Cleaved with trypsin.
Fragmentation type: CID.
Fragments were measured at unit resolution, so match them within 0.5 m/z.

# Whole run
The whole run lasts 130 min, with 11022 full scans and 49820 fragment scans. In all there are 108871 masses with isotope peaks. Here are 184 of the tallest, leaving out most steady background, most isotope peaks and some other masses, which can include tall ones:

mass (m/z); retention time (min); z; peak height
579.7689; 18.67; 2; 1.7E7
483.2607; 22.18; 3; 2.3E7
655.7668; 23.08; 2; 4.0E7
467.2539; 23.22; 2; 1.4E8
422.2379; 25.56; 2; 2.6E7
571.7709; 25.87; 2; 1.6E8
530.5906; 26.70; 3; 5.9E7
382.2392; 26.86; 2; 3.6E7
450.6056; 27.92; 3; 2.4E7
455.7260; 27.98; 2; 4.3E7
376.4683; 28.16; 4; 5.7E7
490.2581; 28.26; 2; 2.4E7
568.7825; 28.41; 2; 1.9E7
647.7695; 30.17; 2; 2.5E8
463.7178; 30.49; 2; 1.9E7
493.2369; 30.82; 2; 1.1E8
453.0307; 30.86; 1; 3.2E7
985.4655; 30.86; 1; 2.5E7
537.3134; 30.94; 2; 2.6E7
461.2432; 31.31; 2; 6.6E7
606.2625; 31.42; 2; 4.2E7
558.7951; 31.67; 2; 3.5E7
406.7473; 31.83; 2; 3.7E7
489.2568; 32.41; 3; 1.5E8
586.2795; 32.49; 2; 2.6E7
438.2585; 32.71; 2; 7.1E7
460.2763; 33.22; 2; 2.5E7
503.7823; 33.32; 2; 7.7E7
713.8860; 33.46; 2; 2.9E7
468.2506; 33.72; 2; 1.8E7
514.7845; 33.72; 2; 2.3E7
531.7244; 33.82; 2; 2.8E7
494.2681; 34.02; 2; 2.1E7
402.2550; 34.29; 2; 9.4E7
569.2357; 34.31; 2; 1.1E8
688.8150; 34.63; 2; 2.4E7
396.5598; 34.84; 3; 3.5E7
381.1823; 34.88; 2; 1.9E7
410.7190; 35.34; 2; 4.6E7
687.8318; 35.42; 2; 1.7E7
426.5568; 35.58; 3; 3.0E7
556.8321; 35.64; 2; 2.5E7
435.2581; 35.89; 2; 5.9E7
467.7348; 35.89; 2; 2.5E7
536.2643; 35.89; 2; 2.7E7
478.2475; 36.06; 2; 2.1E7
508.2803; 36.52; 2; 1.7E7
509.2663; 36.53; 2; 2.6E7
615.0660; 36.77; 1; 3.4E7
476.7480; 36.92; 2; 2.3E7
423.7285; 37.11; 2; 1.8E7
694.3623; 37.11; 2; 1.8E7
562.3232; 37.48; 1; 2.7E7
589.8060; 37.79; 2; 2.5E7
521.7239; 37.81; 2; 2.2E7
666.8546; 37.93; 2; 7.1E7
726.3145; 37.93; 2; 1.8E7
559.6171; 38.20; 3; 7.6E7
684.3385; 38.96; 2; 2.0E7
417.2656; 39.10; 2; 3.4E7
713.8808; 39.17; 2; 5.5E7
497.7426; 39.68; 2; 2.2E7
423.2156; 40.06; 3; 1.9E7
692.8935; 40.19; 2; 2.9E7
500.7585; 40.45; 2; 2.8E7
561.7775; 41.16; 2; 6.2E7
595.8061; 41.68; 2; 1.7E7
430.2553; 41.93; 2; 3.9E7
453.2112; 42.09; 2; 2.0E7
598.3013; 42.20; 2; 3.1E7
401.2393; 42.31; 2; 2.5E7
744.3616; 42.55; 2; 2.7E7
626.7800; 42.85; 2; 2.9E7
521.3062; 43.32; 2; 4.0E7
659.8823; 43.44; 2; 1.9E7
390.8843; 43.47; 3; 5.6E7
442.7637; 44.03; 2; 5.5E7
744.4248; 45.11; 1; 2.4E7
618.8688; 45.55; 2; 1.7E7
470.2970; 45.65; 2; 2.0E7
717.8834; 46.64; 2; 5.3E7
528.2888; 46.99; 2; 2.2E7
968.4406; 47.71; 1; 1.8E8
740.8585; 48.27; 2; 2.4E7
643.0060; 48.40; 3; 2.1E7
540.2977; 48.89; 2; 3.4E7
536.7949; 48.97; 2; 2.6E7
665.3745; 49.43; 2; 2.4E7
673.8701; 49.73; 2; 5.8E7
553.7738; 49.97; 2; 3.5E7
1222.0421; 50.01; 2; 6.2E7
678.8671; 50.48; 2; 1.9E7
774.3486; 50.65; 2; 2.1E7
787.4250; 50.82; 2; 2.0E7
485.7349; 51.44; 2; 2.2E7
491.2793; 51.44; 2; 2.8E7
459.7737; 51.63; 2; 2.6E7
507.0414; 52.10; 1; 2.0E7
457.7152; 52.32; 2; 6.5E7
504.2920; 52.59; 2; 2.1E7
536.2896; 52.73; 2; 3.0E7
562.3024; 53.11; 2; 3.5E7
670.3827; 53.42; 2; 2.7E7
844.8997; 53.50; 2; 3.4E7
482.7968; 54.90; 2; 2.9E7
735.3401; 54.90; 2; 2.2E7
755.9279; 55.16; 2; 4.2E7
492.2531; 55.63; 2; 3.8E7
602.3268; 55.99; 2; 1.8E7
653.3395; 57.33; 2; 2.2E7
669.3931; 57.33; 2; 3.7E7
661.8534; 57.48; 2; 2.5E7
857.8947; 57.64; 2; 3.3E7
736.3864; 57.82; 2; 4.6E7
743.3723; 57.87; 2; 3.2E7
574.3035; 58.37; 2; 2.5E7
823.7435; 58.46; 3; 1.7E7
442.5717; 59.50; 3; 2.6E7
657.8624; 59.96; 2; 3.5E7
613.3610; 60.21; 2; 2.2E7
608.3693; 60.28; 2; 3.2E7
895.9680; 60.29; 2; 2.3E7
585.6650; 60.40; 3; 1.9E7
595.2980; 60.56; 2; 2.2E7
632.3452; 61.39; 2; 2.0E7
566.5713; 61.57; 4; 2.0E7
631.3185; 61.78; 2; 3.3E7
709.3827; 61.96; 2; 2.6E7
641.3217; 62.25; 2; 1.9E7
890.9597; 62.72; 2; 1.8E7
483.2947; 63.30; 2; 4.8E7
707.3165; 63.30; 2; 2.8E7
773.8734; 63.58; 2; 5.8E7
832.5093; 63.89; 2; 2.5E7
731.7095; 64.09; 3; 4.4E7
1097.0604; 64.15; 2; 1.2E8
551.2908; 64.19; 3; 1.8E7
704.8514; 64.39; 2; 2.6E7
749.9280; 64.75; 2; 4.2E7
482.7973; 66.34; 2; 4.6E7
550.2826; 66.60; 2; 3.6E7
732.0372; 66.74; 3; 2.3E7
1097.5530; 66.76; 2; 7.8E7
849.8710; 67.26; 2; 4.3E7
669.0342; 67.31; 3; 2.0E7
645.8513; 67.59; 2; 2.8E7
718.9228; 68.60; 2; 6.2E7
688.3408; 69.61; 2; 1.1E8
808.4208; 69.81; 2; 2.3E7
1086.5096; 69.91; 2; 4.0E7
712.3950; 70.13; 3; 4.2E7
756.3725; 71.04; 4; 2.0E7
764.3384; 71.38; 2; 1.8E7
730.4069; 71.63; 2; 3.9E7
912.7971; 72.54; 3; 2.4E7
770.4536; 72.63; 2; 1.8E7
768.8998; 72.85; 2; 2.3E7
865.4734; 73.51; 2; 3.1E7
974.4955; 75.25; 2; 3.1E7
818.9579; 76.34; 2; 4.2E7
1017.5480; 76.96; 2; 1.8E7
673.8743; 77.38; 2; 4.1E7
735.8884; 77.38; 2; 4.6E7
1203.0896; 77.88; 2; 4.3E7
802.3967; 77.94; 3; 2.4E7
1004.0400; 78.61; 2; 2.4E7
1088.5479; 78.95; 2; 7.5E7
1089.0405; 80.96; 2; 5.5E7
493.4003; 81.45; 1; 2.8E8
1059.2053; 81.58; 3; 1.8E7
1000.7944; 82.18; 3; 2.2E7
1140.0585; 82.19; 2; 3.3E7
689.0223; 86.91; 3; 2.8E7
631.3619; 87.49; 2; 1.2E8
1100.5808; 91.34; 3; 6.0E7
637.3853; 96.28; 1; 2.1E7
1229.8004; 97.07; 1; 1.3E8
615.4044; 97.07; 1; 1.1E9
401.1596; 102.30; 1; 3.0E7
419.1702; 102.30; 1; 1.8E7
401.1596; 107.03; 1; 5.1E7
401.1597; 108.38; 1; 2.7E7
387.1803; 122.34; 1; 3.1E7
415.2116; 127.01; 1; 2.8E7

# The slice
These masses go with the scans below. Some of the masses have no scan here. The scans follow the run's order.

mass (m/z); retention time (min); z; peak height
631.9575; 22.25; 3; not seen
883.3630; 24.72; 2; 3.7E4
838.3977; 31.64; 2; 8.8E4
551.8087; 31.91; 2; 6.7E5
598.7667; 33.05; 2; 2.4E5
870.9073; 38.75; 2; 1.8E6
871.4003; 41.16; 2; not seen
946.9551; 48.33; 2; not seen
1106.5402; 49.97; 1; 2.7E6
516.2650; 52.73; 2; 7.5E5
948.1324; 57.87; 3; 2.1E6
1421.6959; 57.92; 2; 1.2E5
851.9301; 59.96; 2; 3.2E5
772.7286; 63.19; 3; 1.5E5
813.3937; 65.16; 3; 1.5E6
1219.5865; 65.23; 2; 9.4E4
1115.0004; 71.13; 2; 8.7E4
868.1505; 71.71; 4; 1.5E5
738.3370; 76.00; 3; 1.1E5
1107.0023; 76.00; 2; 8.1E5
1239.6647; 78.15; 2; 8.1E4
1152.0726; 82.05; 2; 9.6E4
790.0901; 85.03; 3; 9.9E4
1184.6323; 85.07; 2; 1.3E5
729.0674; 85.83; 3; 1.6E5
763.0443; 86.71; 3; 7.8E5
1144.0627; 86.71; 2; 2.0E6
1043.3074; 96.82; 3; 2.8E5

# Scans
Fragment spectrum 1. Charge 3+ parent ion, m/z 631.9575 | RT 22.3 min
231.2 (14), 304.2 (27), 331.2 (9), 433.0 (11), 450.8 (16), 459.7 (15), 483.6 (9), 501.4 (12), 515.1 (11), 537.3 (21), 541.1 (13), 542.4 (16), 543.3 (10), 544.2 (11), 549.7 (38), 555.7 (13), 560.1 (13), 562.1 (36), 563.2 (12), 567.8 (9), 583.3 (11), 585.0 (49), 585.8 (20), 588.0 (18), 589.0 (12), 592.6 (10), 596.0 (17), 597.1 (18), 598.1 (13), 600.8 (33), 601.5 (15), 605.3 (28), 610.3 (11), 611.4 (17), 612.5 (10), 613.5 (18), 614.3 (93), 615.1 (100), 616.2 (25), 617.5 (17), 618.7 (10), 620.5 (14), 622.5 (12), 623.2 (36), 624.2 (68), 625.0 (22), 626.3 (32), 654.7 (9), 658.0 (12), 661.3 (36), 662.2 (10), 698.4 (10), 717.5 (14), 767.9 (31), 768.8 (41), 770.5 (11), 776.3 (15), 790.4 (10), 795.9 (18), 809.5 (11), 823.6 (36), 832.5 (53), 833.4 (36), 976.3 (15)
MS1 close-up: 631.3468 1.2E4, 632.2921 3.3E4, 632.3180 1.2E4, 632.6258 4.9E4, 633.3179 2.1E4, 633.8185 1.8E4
What it could be:
- TEETKEEEEKVEEER	99%
Explained peaks:
231.2,b2+ or b4++
304.2,y2+
331.2,y5++
433.0,y3+
459.7,y7++
544.2,y4-H2O+ or b9-H2O++
562.1,y4+
563.2,y4+ isotope
617.5,b10++
626.3,precursor-H2O+++
661.3,y5+
662.2,y5+ isotope
717.5,y11++
767.9,y12++
795.9,b13++
832.5,y13++
976.3,b8+

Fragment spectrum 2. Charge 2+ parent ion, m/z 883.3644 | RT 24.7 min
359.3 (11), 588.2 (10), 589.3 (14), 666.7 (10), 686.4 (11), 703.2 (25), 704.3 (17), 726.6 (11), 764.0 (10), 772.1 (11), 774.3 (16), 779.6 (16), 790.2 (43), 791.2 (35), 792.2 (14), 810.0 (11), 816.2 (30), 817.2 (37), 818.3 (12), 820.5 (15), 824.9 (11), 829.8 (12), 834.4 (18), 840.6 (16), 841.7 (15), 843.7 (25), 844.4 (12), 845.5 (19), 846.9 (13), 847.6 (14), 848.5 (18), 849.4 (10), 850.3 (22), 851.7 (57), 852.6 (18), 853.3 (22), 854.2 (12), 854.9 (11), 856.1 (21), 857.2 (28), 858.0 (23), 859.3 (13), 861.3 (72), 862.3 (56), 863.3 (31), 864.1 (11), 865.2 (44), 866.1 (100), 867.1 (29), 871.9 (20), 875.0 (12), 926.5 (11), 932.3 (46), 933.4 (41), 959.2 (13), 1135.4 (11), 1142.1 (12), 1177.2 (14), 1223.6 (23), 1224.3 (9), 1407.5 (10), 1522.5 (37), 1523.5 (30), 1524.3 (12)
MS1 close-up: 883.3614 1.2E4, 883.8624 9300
What it could be:
- ENSEENMAASDSAADPK	99%
Explained peaks:
588.2,y6+
589.3,y12++ or b5+
703.2,b6+ or y7+
790.2,y8+
816.2,b7-H2O+
817.2,b7-NH3+
818.3,b7-NH3+ isotope
861.3,y9+
932.3,y10+
959.2,b9-NH3+
1407.5,b14+
1522.5,y15+ or b15+

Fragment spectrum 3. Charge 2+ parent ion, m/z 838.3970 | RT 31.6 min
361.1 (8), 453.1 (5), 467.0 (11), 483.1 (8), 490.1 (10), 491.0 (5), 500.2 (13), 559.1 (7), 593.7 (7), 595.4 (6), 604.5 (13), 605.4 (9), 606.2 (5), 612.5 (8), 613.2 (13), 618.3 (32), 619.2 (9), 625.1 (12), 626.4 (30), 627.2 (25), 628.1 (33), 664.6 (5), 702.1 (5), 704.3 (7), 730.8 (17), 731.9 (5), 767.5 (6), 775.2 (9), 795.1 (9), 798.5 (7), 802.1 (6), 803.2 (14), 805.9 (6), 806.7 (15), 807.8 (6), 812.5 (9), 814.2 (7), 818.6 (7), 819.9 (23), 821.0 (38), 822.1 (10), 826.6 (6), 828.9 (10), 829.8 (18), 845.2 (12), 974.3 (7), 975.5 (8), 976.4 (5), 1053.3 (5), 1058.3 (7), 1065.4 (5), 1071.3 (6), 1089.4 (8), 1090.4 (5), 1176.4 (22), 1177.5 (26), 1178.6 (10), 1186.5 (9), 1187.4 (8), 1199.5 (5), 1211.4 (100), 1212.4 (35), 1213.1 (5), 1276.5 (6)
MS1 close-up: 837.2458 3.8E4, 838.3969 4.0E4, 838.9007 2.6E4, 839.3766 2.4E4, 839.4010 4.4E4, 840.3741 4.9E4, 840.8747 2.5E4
What it could be:
- NTANVSDENIQESVR	99%
Explained peaks:
361.1,y3+
483.1,b5-NH3+
490.1,y4+
500.2,b5+
618.3,y5+
619.2,y5+ isotope
702.1,b7+
730.8,y13++
814.2,b8-NH3+
1058.3,b10+
1089.4,y9+
1090.4,y9+ isotope
1176.4,y10+
1186.5,b11+
1187.4,b11+ isotope

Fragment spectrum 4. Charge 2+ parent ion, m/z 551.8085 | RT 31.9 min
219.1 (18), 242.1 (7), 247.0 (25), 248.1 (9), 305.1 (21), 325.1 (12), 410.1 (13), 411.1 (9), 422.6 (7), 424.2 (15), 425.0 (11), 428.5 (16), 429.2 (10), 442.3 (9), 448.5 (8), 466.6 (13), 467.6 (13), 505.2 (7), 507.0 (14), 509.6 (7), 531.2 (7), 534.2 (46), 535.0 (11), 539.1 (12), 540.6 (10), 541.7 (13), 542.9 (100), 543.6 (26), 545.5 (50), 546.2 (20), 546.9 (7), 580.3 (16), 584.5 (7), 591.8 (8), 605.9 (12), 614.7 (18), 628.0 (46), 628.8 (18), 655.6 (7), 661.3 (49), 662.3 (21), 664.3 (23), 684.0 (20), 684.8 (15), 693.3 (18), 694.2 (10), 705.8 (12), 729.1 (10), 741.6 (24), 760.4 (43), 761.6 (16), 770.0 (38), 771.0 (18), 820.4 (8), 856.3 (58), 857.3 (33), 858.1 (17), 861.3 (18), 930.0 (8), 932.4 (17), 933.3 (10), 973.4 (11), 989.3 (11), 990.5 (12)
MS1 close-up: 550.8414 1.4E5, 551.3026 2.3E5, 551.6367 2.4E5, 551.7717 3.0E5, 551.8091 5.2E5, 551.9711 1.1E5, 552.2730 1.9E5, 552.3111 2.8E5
What it could be:
- IGATVDLQSAK	99%
Explained peaks:
242.1,b3+
305.1,y3+
325.1,b4-H2O+
424.2,b5-H2O+
442.3,b5+
539.1,b6-H2O+
542.9,precursor-H2O++
661.3,y6+
662.3,y6+ isotope
760.4,y7+
761.6,y7+ isotope
861.3,y8+
932.4,y9+
933.3,y9+ isotope

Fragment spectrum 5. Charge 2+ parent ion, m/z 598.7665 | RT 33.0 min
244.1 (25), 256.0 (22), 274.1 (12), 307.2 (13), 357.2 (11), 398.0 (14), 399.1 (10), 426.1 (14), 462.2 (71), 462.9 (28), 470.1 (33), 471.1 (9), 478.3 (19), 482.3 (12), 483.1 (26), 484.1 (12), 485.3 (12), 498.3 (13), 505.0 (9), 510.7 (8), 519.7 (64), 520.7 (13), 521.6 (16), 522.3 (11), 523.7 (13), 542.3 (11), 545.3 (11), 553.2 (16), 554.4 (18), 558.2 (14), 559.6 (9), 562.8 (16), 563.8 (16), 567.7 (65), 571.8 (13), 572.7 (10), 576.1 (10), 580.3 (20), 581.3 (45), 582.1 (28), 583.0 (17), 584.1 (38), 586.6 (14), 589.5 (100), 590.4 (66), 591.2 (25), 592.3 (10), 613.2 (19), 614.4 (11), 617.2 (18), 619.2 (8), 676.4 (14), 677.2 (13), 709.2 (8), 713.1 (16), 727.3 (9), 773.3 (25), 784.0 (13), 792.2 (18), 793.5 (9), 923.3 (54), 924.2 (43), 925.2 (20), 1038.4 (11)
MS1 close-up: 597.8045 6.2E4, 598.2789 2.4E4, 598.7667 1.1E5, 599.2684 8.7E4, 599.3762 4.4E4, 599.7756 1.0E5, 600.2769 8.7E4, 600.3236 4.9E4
What it could be:
- ASDPLENYC(cam)K	99%
Explained peaks:
256.0,b3-H2O+
274.1,b3+
307.2,y2+
357.2,y5++
462.2,y7++
470.1,y3+
471.1,y3+ isotope
519.7,y8++
584.1,y4+
589.5,precursor-H2O++
613.2,b6+
709.2,b7-H2O+
713.1,y5+
727.3,b7+
923.3,y7+
1038.4,y8+

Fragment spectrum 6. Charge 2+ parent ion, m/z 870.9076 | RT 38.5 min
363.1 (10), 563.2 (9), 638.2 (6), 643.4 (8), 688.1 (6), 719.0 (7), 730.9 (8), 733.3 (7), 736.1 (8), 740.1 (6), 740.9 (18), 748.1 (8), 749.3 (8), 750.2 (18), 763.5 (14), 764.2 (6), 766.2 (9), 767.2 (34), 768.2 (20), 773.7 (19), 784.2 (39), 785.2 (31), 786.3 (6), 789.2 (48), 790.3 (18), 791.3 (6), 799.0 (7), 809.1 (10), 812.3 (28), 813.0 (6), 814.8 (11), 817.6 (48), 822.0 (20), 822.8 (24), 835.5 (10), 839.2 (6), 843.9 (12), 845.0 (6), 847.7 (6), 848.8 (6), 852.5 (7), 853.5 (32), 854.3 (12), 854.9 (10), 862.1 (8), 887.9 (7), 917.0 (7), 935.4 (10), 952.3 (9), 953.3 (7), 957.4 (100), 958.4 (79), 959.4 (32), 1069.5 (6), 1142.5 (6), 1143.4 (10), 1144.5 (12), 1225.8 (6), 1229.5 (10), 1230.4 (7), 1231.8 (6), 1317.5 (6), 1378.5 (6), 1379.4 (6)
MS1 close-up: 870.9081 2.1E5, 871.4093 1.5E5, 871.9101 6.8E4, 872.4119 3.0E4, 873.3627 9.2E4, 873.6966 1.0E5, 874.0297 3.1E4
What it could be:
- FNYSSGQPAPESITDK	90%
Explained peaks:
363.1,y3+
563.2,y5+
638.2,b6-H2O+
766.2,b7-H2O+
767.2,b7-NH3+
768.2,b7-NH3+ isotope
784.2,b7+
789.2,y7+
790.3,y7+ isotope
952.3,b9+
957.4,y9+
1142.5,y11+
1229.5,y12+
1230.4,y12+ isotope
1378.5,b13+
1379.4,b13+ isotope

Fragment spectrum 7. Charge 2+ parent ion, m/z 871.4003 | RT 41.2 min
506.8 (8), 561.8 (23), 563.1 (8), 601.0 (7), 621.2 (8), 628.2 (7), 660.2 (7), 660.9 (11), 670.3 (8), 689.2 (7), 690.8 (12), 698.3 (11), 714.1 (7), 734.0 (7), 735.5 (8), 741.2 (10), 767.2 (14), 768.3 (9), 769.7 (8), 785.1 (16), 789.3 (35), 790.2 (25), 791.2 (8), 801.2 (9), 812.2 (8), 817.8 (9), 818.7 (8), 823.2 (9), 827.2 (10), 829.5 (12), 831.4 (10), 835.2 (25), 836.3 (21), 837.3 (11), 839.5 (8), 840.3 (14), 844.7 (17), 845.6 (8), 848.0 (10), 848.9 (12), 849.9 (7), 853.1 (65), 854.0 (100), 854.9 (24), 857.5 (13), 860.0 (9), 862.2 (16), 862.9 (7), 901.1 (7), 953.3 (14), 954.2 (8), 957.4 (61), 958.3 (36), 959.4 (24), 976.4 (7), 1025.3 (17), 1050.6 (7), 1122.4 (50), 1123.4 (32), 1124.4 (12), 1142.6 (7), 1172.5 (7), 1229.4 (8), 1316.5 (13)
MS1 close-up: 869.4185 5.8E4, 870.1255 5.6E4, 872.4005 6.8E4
Against scan 6, the neutral mass is about 0.99 Da heavier. Shared peaks include that scan's y5+, y7+, y9+, y11+ and y12+.
What it could be:
- FN(deam)YSSGQPAPESITDK	95%
Explained peaks:
563.1,y5+
767.2,b7-H2O+
768.3,b7-H2O+ isotope
785.1,b7+
789.3,y7+
862.2,precursor-H2O++
953.3,b9+
954.2,b9+ isotope
957.4,y9+
958.3,y9+ isotope
1142.6,y11+
1229.4,y12+
1316.5,y13+

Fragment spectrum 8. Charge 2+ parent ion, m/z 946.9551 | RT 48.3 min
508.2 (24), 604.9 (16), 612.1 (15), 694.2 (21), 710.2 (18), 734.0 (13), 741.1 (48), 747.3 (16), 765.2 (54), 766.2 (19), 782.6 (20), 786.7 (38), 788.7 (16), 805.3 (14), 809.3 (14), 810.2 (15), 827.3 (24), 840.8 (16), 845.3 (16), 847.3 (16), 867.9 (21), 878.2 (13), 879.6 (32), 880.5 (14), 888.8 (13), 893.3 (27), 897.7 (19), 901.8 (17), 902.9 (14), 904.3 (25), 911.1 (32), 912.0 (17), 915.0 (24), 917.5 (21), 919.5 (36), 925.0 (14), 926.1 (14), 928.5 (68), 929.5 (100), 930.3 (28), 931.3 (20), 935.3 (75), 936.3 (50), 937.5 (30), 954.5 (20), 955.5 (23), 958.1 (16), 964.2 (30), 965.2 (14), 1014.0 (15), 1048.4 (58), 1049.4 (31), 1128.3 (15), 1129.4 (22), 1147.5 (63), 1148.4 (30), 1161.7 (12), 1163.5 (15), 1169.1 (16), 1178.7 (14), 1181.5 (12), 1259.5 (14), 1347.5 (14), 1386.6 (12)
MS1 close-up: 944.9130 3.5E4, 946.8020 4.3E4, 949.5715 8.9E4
What it could be:
- SAGDSQTVVIGLAADSGC(cam)GK	90%
Explained peaks:
508.2,y5+
694.2,y7+
765.2,y8+
766.2,y8+ isotope
827.3,b9-H2O+
845.3,b9+
867.9,y18++
878.2,y9+
935.3,y10+
936.3,y10+ isotope
1048.4,y11+
1049.4,y11+ isotope
1128.3,b12+
1147.5,y12+
1148.4,y12+ isotope
1181.5,b13-H2O+
1347.5,y14+

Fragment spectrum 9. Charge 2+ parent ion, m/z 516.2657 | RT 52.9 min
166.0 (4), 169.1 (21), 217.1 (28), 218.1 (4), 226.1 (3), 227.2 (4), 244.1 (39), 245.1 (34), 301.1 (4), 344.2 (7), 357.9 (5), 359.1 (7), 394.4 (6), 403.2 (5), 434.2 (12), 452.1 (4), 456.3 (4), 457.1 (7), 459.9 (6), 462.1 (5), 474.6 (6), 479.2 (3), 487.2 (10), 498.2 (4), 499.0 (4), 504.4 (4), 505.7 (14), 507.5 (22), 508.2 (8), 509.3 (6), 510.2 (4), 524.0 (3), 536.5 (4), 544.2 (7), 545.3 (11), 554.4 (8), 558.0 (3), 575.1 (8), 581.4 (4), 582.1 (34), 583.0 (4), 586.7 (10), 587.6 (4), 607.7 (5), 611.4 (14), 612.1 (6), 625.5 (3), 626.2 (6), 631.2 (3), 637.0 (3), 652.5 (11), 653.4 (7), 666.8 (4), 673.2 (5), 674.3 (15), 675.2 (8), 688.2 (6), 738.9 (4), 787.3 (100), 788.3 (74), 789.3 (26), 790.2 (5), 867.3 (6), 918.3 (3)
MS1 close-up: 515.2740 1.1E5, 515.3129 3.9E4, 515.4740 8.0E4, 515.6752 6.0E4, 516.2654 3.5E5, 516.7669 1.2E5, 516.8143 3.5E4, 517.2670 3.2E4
What it could be:
- IMLEWDPK	99%
Explained peaks:
217.1,a2+
226.1,y2-H2O+
244.1,y2+
359.1,y3+
487.2,b4+
507.5,precursor-H2O++
508.2,precursor-NH3++
545.3,y4+
673.2,b5+
674.3,y5+
675.2,y5+ isotope
787.3,y6+
918.3,y7+

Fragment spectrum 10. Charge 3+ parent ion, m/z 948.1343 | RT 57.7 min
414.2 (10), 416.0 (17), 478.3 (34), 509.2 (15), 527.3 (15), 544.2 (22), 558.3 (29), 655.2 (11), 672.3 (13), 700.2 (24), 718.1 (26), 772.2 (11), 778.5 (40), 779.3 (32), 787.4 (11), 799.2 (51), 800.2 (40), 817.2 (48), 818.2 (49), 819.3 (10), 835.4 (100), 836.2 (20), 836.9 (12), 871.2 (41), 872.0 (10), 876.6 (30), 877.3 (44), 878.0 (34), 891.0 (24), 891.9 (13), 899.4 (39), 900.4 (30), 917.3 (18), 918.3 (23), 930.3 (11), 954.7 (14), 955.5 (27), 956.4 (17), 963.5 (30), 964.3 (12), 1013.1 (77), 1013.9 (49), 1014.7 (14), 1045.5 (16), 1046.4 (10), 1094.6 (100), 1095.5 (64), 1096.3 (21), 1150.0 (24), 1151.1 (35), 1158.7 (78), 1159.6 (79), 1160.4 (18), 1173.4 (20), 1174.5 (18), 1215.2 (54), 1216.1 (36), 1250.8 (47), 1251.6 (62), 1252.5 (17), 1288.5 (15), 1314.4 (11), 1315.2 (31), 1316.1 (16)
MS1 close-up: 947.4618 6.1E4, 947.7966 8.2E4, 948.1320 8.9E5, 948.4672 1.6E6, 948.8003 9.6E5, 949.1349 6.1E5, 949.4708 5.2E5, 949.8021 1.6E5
What it could be:
- TLQALQYVQQNPDEVC(cam)PAGWKPGDK	99%
Explained peaks:
414.2,b4+
416.0,y4+
478.3,y9++
509.2,b5-H2O+
527.3,b5+ or y5-NH3+
544.2,y5+
558.3,y10++
655.2,b6+
672.3,y12++
778.5,y14++
787.4,y7+
818.2,b7+
819.3,b7+ isotope
835.4,y15++
899.4,y16++
917.3,b8+
955.5,y9+
956.4,y9+ isotope
963.5,y17++
1013.1,y18++
1045.5,b9+
1046.4,b9+ isotope
1094.6,y19++
1158.7,y20++
1215.2,y21++
1250.8,y22++

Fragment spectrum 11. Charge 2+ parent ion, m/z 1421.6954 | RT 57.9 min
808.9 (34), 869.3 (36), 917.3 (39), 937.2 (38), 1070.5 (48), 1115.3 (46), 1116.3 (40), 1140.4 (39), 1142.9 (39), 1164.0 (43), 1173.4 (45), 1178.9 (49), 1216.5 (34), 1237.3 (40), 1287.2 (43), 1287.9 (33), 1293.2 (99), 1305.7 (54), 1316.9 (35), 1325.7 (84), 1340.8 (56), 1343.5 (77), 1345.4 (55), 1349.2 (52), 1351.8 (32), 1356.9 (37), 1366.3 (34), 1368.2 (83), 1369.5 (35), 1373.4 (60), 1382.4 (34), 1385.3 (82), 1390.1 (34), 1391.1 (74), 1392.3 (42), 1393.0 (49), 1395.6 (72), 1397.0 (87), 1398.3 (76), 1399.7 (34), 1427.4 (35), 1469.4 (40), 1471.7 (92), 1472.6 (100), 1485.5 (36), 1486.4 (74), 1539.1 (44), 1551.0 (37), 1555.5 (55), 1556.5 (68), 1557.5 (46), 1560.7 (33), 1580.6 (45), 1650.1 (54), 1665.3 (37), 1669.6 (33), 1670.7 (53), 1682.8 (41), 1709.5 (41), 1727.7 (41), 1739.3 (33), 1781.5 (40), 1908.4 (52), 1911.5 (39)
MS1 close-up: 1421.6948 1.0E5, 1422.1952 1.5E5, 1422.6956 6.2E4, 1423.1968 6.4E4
What it could be:
- TLQALQYVQQNPDEVC(cam)PAGWKPGDK	60%
Explained peaks:
917.3,b8+
1287.9,b11+
1343.5,y12+
1555.5,y14+
1669.6,y15+

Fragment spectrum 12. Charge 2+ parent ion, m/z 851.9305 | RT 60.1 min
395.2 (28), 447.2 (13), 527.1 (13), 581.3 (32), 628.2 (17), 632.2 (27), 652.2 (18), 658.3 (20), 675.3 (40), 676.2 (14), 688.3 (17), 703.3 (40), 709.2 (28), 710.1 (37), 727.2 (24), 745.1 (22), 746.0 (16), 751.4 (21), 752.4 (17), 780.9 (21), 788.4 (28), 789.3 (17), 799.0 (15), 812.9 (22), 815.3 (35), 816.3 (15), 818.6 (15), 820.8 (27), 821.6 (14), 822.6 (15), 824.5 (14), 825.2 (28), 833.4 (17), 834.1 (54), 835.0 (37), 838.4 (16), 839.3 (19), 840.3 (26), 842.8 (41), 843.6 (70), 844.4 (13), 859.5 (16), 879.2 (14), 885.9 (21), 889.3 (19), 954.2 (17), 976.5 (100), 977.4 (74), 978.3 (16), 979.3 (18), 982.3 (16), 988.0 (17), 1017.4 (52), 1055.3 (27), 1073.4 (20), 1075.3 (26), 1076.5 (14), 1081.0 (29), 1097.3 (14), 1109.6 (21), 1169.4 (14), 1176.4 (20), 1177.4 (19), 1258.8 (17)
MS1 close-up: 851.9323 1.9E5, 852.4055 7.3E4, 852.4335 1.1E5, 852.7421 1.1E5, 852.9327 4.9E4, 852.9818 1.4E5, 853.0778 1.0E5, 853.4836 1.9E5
What it could be:
- YYAETVSTLNDVLSK	90%
Explained peaks:
527.1,b4+
628.2,b5+
658.3,y6-NH3+
675.3,y6+
676.2,y6+ isotope
709.2,b6-H2O+
727.2,b6+
788.4,y7+
789.3,y7+ isotope
842.8,precursor-H2O++
889.3,y8+
976.5,y9+
977.4,y9+ isotope
1176.4,y11+
1177.4,y11+ isotope

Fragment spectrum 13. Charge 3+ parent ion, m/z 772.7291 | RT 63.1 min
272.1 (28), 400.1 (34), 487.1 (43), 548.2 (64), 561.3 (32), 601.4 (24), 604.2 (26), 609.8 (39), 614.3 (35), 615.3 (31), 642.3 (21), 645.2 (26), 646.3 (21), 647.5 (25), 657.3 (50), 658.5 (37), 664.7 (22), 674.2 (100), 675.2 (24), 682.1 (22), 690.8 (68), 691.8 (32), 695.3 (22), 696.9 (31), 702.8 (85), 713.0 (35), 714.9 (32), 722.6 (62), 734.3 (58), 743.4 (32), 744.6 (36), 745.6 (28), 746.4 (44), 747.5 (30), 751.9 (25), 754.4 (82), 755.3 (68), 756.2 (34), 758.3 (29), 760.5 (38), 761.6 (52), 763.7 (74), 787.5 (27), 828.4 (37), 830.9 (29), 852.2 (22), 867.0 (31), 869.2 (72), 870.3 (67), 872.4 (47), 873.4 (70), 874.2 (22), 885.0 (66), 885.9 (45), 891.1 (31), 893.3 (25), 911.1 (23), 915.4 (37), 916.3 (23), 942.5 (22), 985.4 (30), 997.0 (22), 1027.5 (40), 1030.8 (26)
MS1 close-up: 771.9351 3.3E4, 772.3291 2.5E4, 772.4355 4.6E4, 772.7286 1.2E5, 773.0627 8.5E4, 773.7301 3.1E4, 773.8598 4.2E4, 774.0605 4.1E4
What it could be:
- FREDPIDETDILEETLKPR	99%
Explained peaks:
272.1,y2+
400.1,y3+
548.2,b4+
609.8,b10++
614.3,y5+
645.2,b5+
722.6,y12++ or b12++
743.4,y6+
758.3,b6+
787.5,b13++
852.2,b14++
872.4,y7+
873.4,b7+
874.2,b7+ isotope
885.0,y15++
942.5,y16++
985.4,y8+

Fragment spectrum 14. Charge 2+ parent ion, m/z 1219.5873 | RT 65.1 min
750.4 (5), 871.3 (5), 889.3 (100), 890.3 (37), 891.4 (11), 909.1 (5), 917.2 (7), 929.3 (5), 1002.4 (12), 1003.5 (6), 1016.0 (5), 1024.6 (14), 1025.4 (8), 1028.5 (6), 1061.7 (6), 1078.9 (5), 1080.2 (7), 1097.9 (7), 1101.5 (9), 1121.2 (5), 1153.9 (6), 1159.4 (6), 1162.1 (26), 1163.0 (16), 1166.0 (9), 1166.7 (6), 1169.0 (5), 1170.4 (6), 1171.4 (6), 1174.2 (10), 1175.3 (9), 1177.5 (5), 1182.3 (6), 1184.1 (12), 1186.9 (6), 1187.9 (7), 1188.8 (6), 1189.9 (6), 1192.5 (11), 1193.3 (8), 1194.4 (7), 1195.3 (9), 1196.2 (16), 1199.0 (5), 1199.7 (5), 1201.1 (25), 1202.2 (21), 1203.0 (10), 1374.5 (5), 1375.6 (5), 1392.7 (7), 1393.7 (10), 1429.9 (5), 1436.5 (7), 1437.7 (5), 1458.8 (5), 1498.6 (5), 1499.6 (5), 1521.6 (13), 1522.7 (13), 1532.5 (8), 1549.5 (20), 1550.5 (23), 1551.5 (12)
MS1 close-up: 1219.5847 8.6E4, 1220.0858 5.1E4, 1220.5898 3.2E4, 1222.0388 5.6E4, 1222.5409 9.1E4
What it could be:
- DKFPEANDFGSEVIPGATSIGMR	90%
Explained peaks:
871.3,y9-H2O+
889.3,y9+
890.3,y9+ isotope
917.2,b8+
1002.4,y10+
1003.5,y10+ isotope
1024.6,y20++
1097.9,y21++
1101.5,y11+
1162.1,y22++
1374.5,y14+
1375.6,y14+ isotope
1436.5,b13+
1521.6,y15+
1522.7,y15+ isotope
1532.5,b14-NH3+
1549.5,b14+
1550.5,b14+ isotope

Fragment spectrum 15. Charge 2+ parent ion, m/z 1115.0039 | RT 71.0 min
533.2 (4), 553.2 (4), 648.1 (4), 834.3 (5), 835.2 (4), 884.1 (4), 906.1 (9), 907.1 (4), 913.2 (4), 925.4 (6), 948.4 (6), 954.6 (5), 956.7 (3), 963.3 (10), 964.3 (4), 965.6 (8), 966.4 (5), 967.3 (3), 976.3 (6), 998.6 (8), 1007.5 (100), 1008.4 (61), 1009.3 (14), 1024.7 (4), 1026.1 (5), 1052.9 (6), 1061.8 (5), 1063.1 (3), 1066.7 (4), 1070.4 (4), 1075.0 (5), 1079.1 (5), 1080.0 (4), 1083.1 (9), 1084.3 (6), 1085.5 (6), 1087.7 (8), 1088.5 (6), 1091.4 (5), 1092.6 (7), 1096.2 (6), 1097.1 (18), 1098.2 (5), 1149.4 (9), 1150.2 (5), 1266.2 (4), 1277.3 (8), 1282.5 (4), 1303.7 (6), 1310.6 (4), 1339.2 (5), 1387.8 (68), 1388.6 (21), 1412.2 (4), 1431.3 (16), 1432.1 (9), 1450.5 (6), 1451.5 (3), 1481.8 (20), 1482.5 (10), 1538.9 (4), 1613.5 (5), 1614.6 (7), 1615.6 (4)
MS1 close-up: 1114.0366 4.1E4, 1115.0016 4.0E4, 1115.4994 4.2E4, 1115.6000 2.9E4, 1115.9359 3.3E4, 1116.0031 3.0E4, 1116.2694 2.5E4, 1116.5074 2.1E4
What it could be:
- SQPM(ox)GVYSTLWEADDWATR	98%
Explained peaks:
533.2,y4+
648.1,y5+
834.3,y7+
963.3,y8+
964.3,y8+ isotope
1007.5,y17++
1149.4,y9+
1150.2,y9+ isotope
1450.5,y12+
1451.5,y12+ isotope
1613.5,y13+
1614.6,y13+ isotope

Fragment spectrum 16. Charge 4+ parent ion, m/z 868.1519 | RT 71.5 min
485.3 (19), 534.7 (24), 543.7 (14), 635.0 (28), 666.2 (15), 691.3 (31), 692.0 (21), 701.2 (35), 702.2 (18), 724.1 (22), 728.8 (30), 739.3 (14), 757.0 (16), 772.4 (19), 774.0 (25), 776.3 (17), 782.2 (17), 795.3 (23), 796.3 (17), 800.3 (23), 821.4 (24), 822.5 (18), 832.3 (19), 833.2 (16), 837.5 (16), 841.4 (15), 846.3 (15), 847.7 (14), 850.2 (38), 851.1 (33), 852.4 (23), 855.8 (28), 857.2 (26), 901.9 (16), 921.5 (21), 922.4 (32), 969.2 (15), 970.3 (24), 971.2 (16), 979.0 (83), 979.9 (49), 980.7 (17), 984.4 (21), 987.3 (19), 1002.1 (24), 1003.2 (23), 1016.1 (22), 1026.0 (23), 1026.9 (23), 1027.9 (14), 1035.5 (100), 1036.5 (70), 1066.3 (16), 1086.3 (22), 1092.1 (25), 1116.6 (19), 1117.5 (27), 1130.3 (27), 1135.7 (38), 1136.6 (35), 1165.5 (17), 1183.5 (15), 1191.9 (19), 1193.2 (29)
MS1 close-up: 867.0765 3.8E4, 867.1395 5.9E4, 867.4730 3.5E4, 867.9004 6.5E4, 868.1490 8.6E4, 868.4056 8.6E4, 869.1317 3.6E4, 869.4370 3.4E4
What it could be:
- (pyro)-QC(cam)HEAYQSVLSLLDEANEMHEQQENEVKK	75%
Explained peaks:
543.7,b9++
691.3,y17+++
728.8,y18+++
757.0,b13++
772.4,b6+
922.4,y15++
987.3,b8+
1086.3,b9+

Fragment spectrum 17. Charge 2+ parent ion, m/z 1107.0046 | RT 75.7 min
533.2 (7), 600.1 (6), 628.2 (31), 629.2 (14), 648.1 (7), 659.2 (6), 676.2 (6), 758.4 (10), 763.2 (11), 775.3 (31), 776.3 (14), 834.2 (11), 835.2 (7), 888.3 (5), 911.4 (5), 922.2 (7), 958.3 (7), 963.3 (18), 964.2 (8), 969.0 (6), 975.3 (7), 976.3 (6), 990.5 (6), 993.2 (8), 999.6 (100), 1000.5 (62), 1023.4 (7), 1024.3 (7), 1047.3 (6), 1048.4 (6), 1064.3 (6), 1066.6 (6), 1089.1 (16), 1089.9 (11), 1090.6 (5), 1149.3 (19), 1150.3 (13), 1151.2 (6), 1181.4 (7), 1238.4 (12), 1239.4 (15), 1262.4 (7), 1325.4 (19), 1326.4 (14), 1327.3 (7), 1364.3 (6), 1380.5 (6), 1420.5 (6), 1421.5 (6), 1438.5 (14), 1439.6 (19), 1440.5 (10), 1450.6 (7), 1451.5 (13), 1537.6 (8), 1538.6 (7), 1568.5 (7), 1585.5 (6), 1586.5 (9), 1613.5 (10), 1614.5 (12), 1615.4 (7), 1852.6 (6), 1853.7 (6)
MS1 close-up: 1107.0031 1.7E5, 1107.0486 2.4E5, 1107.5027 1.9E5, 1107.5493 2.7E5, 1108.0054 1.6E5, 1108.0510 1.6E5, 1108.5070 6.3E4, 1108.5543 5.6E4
Compared with scan 15, the neutral mass is about 16.00 Da lighter. Shared peaks include that scan's y4+, y5+, y7+, y8+, y9+ and y13+. Shifted by that mass, divided by the ion's charge: that scan's y17++ to 999.6.
What it could be:
- SQPMGVYSTLWEADDWATR	99%
Explained peaks:
533.2,y4+
600.1,b6+
648.1,y5+
763.2,y6+ or b7+
834.2,y7+
835.2,y7+ isotope
963.3,y8+
964.2,y8+ isotope
999.6,y17++
1047.3,b10-NH3+
1064.3,b10+
1149.3,y9+
1150.3,y9+ isotope
1262.4,y10+
1537.6,a14+
1613.5,y13+

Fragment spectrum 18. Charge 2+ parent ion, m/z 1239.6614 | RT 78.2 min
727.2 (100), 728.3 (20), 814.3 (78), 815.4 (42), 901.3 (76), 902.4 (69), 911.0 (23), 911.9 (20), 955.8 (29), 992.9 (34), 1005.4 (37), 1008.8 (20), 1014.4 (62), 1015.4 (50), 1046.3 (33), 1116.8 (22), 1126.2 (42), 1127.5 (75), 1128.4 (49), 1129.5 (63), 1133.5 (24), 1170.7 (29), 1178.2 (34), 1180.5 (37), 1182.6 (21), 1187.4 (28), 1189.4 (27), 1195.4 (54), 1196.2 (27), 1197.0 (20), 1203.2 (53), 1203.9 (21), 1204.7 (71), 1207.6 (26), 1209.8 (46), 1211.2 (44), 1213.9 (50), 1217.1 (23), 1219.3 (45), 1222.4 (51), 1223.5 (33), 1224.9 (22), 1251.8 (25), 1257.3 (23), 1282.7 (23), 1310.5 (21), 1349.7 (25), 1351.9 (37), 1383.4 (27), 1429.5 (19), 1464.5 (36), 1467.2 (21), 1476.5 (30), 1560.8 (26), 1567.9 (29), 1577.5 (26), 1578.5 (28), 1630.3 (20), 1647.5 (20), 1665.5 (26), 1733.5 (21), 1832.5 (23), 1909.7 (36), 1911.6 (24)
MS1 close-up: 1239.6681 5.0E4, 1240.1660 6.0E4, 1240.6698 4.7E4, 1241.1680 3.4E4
What it could be:
- NILEVGPENASQVILSSPVLNER	90%
Explained peaks:
727.2,y6+
728.3,y6+ isotope
814.3,y7+
815.4,y7+ isotope
901.3,y8+
1005.4,y19++
1014.4,y9+
1015.4,y9+ isotope
1126.2,y21++
1127.5,y10+
1128.4,y10+ isotope
1182.6,y22++
1464.5,b14+
1560.8,b15-NH3+
1577.5,b15+
1578.5,b15+ isotope
1909.7,y18+

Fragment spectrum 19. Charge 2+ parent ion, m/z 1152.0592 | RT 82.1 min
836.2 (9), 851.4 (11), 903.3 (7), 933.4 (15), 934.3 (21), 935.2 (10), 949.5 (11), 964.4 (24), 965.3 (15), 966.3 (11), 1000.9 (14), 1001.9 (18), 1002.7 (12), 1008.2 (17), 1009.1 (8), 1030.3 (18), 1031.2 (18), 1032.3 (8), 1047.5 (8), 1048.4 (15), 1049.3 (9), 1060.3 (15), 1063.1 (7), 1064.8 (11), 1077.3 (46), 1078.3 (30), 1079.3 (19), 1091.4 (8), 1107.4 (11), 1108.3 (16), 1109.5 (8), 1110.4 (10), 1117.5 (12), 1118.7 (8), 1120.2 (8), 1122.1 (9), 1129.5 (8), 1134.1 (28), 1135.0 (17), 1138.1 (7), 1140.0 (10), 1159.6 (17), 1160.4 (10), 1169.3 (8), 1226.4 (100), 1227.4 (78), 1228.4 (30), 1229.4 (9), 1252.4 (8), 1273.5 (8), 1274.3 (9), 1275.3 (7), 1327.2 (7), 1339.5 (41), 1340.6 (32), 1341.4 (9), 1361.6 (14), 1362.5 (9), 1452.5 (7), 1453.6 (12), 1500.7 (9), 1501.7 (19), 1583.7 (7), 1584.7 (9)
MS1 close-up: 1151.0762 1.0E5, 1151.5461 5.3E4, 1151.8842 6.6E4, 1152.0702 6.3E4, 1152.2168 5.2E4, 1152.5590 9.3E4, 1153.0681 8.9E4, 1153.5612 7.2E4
What it could be:
- LAMQEFMILPVGASSFSEAM(ox)K	90%
Explained peaks:
851.4,b7+
964.4,b8+
965.3,b8+ isotope
1030.3,y10+
1077.3,b9+
1078.3,b9+ isotope
1129.5,y11+
1226.4,y12+
1227.4,y12+ isotope
1273.5,b11+
1339.5,y13+
1340.6,y13+ isotope
1452.5,y14+
1583.7,y15+

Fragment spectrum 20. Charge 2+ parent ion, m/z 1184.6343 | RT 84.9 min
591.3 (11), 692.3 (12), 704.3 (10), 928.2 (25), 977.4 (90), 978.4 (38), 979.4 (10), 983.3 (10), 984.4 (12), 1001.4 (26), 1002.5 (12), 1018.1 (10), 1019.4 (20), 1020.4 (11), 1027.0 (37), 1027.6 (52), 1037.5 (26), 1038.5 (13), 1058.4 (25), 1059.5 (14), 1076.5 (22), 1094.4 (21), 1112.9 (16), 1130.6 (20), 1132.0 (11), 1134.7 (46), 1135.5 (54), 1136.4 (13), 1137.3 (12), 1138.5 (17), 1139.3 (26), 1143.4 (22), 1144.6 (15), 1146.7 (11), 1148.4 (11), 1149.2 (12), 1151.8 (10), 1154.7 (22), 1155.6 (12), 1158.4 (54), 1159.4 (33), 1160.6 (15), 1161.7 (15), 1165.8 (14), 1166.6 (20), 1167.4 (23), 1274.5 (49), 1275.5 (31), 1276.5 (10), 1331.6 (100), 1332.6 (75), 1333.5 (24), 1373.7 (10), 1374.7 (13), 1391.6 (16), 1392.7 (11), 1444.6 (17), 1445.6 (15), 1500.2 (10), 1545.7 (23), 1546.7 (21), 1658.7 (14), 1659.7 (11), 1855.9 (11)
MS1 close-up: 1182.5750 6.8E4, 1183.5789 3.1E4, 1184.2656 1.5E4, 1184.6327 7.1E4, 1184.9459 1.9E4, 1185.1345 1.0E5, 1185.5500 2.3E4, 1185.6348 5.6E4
What it could be:
- EWPTPVLTIGPTVPSLYLDNR	99%
Explained peaks:
692.3,b6-H2O+
928.2,y17++
977.4,y8+
978.4,y8+ isotope
1019.4,b9-H2O+
1020.4,b9-H2O+ isotope
1027.0,y19++
1037.5,b9+
1038.5,b9+ isotope
1058.4,y9-H2O+
1076.5,y9+
1094.4,b10+
1274.5,y11+
1275.5,y11+ isotope
1331.6,y12+
1332.6,y12+ isotope
1373.7,b13-H2O+
1391.6,b13+
1392.7,b13+ isotope
1444.6,y13+
1445.6,y13+ isotope
1545.7,y14+
1546.7,y14+ isotope
1658.7,y15+
1659.7,y15+ isotope

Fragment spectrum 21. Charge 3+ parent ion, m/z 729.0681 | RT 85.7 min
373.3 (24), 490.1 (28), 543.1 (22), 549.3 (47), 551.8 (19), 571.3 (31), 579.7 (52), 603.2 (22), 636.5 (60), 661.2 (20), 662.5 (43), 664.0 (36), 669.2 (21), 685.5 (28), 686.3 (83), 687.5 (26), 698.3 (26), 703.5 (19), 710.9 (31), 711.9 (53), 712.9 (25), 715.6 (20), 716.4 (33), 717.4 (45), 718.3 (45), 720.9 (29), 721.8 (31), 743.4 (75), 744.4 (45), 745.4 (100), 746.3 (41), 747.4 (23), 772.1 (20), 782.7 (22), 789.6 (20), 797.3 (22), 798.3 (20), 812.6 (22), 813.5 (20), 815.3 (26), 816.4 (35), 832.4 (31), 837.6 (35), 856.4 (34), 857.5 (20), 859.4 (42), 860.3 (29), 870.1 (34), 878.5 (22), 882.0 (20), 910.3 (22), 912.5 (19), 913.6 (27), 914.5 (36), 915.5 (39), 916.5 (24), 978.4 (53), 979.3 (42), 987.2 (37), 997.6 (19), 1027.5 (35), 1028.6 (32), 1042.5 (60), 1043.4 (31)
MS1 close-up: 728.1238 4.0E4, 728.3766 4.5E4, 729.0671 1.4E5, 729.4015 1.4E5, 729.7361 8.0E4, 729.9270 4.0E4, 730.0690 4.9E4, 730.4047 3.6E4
What it could be:
- IVAAYLLAVLGGNANPSADDLK	90%
Explained peaks:
373.3,y7++
490.1,y4+
571.3,b12++
579.7,y12++
636.5,y13++
664.0,b14++
686.3,y14++
720.9,b15++
721.8,y15++
745.4,y7+
746.3,y7+ isotope
859.4,y8+
860.3,y8+ isotope
914.5,b9+
987.2,y20++
1027.5,b10+

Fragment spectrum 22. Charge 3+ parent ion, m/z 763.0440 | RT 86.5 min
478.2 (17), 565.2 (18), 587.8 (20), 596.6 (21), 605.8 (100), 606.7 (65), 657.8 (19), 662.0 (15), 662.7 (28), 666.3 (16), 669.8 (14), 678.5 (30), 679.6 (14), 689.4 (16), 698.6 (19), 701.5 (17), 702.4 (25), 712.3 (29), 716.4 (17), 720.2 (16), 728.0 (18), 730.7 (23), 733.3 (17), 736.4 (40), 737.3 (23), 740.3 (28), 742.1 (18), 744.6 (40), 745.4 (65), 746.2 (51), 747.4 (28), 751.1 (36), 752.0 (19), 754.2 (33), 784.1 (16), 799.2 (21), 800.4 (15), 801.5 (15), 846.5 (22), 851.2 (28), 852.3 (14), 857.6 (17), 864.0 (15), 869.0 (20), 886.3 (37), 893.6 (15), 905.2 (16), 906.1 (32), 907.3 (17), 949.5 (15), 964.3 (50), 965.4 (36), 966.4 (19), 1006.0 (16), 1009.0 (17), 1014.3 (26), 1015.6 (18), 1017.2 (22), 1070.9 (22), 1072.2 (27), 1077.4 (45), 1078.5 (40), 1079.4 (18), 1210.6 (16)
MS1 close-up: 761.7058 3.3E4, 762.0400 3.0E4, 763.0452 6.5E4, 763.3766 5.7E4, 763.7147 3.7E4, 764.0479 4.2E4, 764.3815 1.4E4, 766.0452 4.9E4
Against scan 19, the neutral mass is about 15.99 Da lighter. The peaks in common include that scan's b7+, b8+ and b9+. Shifted by that mass: scan 19's y10+ to 1014.3, y12+ to 1210.6.
What it could be:
- LAMQEFMILPVGASSFSEAMK	99%
Explained peaks:
478.2,y4+
565.2,y5+
587.8,b10++
605.8,y12++
662.7,y13++
701.5,b13++
712.3,y6+
720.2,b6+
745.4,b14++
799.2,y7+
851.2,b7+
852.3,b7+ isotope
886.3,y8+
964.3,b8+
965.4,b8+ isotope
1014.3,y10+
1070.9,b20++
1077.4,b9+
1210.6,y12+

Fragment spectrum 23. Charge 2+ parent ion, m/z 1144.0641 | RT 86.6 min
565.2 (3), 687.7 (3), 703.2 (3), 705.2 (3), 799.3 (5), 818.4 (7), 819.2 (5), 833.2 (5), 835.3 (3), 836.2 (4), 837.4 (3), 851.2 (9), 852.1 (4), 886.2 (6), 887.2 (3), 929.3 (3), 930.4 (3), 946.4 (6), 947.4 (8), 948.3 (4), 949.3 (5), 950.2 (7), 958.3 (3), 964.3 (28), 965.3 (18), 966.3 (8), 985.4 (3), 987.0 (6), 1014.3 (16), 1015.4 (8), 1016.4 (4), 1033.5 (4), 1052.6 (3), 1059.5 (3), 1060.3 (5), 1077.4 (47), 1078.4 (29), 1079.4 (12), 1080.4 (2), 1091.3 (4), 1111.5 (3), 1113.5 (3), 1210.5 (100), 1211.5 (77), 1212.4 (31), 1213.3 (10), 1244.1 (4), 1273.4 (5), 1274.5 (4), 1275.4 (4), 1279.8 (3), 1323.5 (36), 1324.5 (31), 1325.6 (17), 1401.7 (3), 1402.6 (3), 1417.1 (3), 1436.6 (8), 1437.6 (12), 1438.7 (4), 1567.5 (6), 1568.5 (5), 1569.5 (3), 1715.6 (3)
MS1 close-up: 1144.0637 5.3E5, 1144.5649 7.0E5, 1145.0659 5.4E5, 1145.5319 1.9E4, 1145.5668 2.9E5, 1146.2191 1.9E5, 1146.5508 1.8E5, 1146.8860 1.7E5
Same neutral mass as scan 22, in a different charge state and at about the same time. Shared peaks include that scan's b7+, b8+, b9+, y5+, y7+, y8+, y10+ and y12+.
What it could be:
- LAMQEFMILPVGASSFSEAMK	90%
Explained peaks:
565.2,y5+
703.2,b6-NH3+
799.3,y7+
833.2,b7-H2O+
851.2,b7+
852.1,b7+ isotope
886.2,y8+
887.2,y8+ isotope
946.4,b8-H2O+
947.4,b8-NH3+
948.3,b8-NH3+ isotope
964.3,b8+
965.3,b8+ isotope
1014.3,y10+
1015.4,y10+ isotope
1059.5,b9-H2O+
1060.3,b9-NH3+
1077.4,b9+
1078.4,b9+ isotope
1113.5,y11+
1210.5,y12+
1211.5,y12+ isotope
1273.4,b11+
1274.5,b11+ isotope
1323.5,y13+
1324.5,y13+ isotope
1401.7,b13+
1402.6,b13+ isotope
1436.6,y14+

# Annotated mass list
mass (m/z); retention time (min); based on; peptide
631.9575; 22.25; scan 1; TEETKEEEEKVEEER
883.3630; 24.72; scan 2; ENSEENMAASDSAADPK
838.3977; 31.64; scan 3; NTANVSDENIQESVR
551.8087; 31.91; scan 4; IGATVDLQSAK
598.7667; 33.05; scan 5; ASDPLENYC(cam)K
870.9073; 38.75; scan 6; FNYSSGQPAPESITDK
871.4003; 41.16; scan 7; FN(deam)YSSGQPAPESITDK
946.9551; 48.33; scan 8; SAGDSQTVVIGLAADSGC(cam)GK
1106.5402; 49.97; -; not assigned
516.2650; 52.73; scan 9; IMLEWDPK
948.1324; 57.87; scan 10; TLQALQYVQQNPDEVC(cam)PAGWKPGDK
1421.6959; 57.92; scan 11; TLQALQYVQQNPDEVC(cam)PAGWKPGDK (uncertain)
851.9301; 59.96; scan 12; YYAETVSTLNDVLSK
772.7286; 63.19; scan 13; FREDPIDETDILEETLKPR
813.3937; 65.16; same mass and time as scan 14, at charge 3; DKFPEANDFGSEVIPGATSIGMR
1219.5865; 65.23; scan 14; DKFPEANDFGSEVIPGATSIGMR
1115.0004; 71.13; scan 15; SQPM(ox)GVYSTLWEADDWATR
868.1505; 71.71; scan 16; (pyro)-QC(cam)HEAYQSVLSLLDEANEMHEQQENEVKK (uncertain)
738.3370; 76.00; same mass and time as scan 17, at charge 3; SQPMGVYSTLWEADDWATR
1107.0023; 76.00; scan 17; SQPMGVYSTLWEADDWATR
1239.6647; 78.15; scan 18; NILEVGPENASQVILSSPVLNER
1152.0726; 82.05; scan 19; LAMQEFMILPVGASSFSEAM(ox)K
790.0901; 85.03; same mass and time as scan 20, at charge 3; EWPTPVLTIGPTVPSLYLDNR
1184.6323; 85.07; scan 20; EWPTPVLTIGPTVPSLYLDNR
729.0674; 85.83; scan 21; IVAAYLLAVLGGNANPSADDLK
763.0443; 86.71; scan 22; LAMQEFMILPVGASSFSEAMK
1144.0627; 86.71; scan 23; LAMQEFMILPVGASSFSEAMK
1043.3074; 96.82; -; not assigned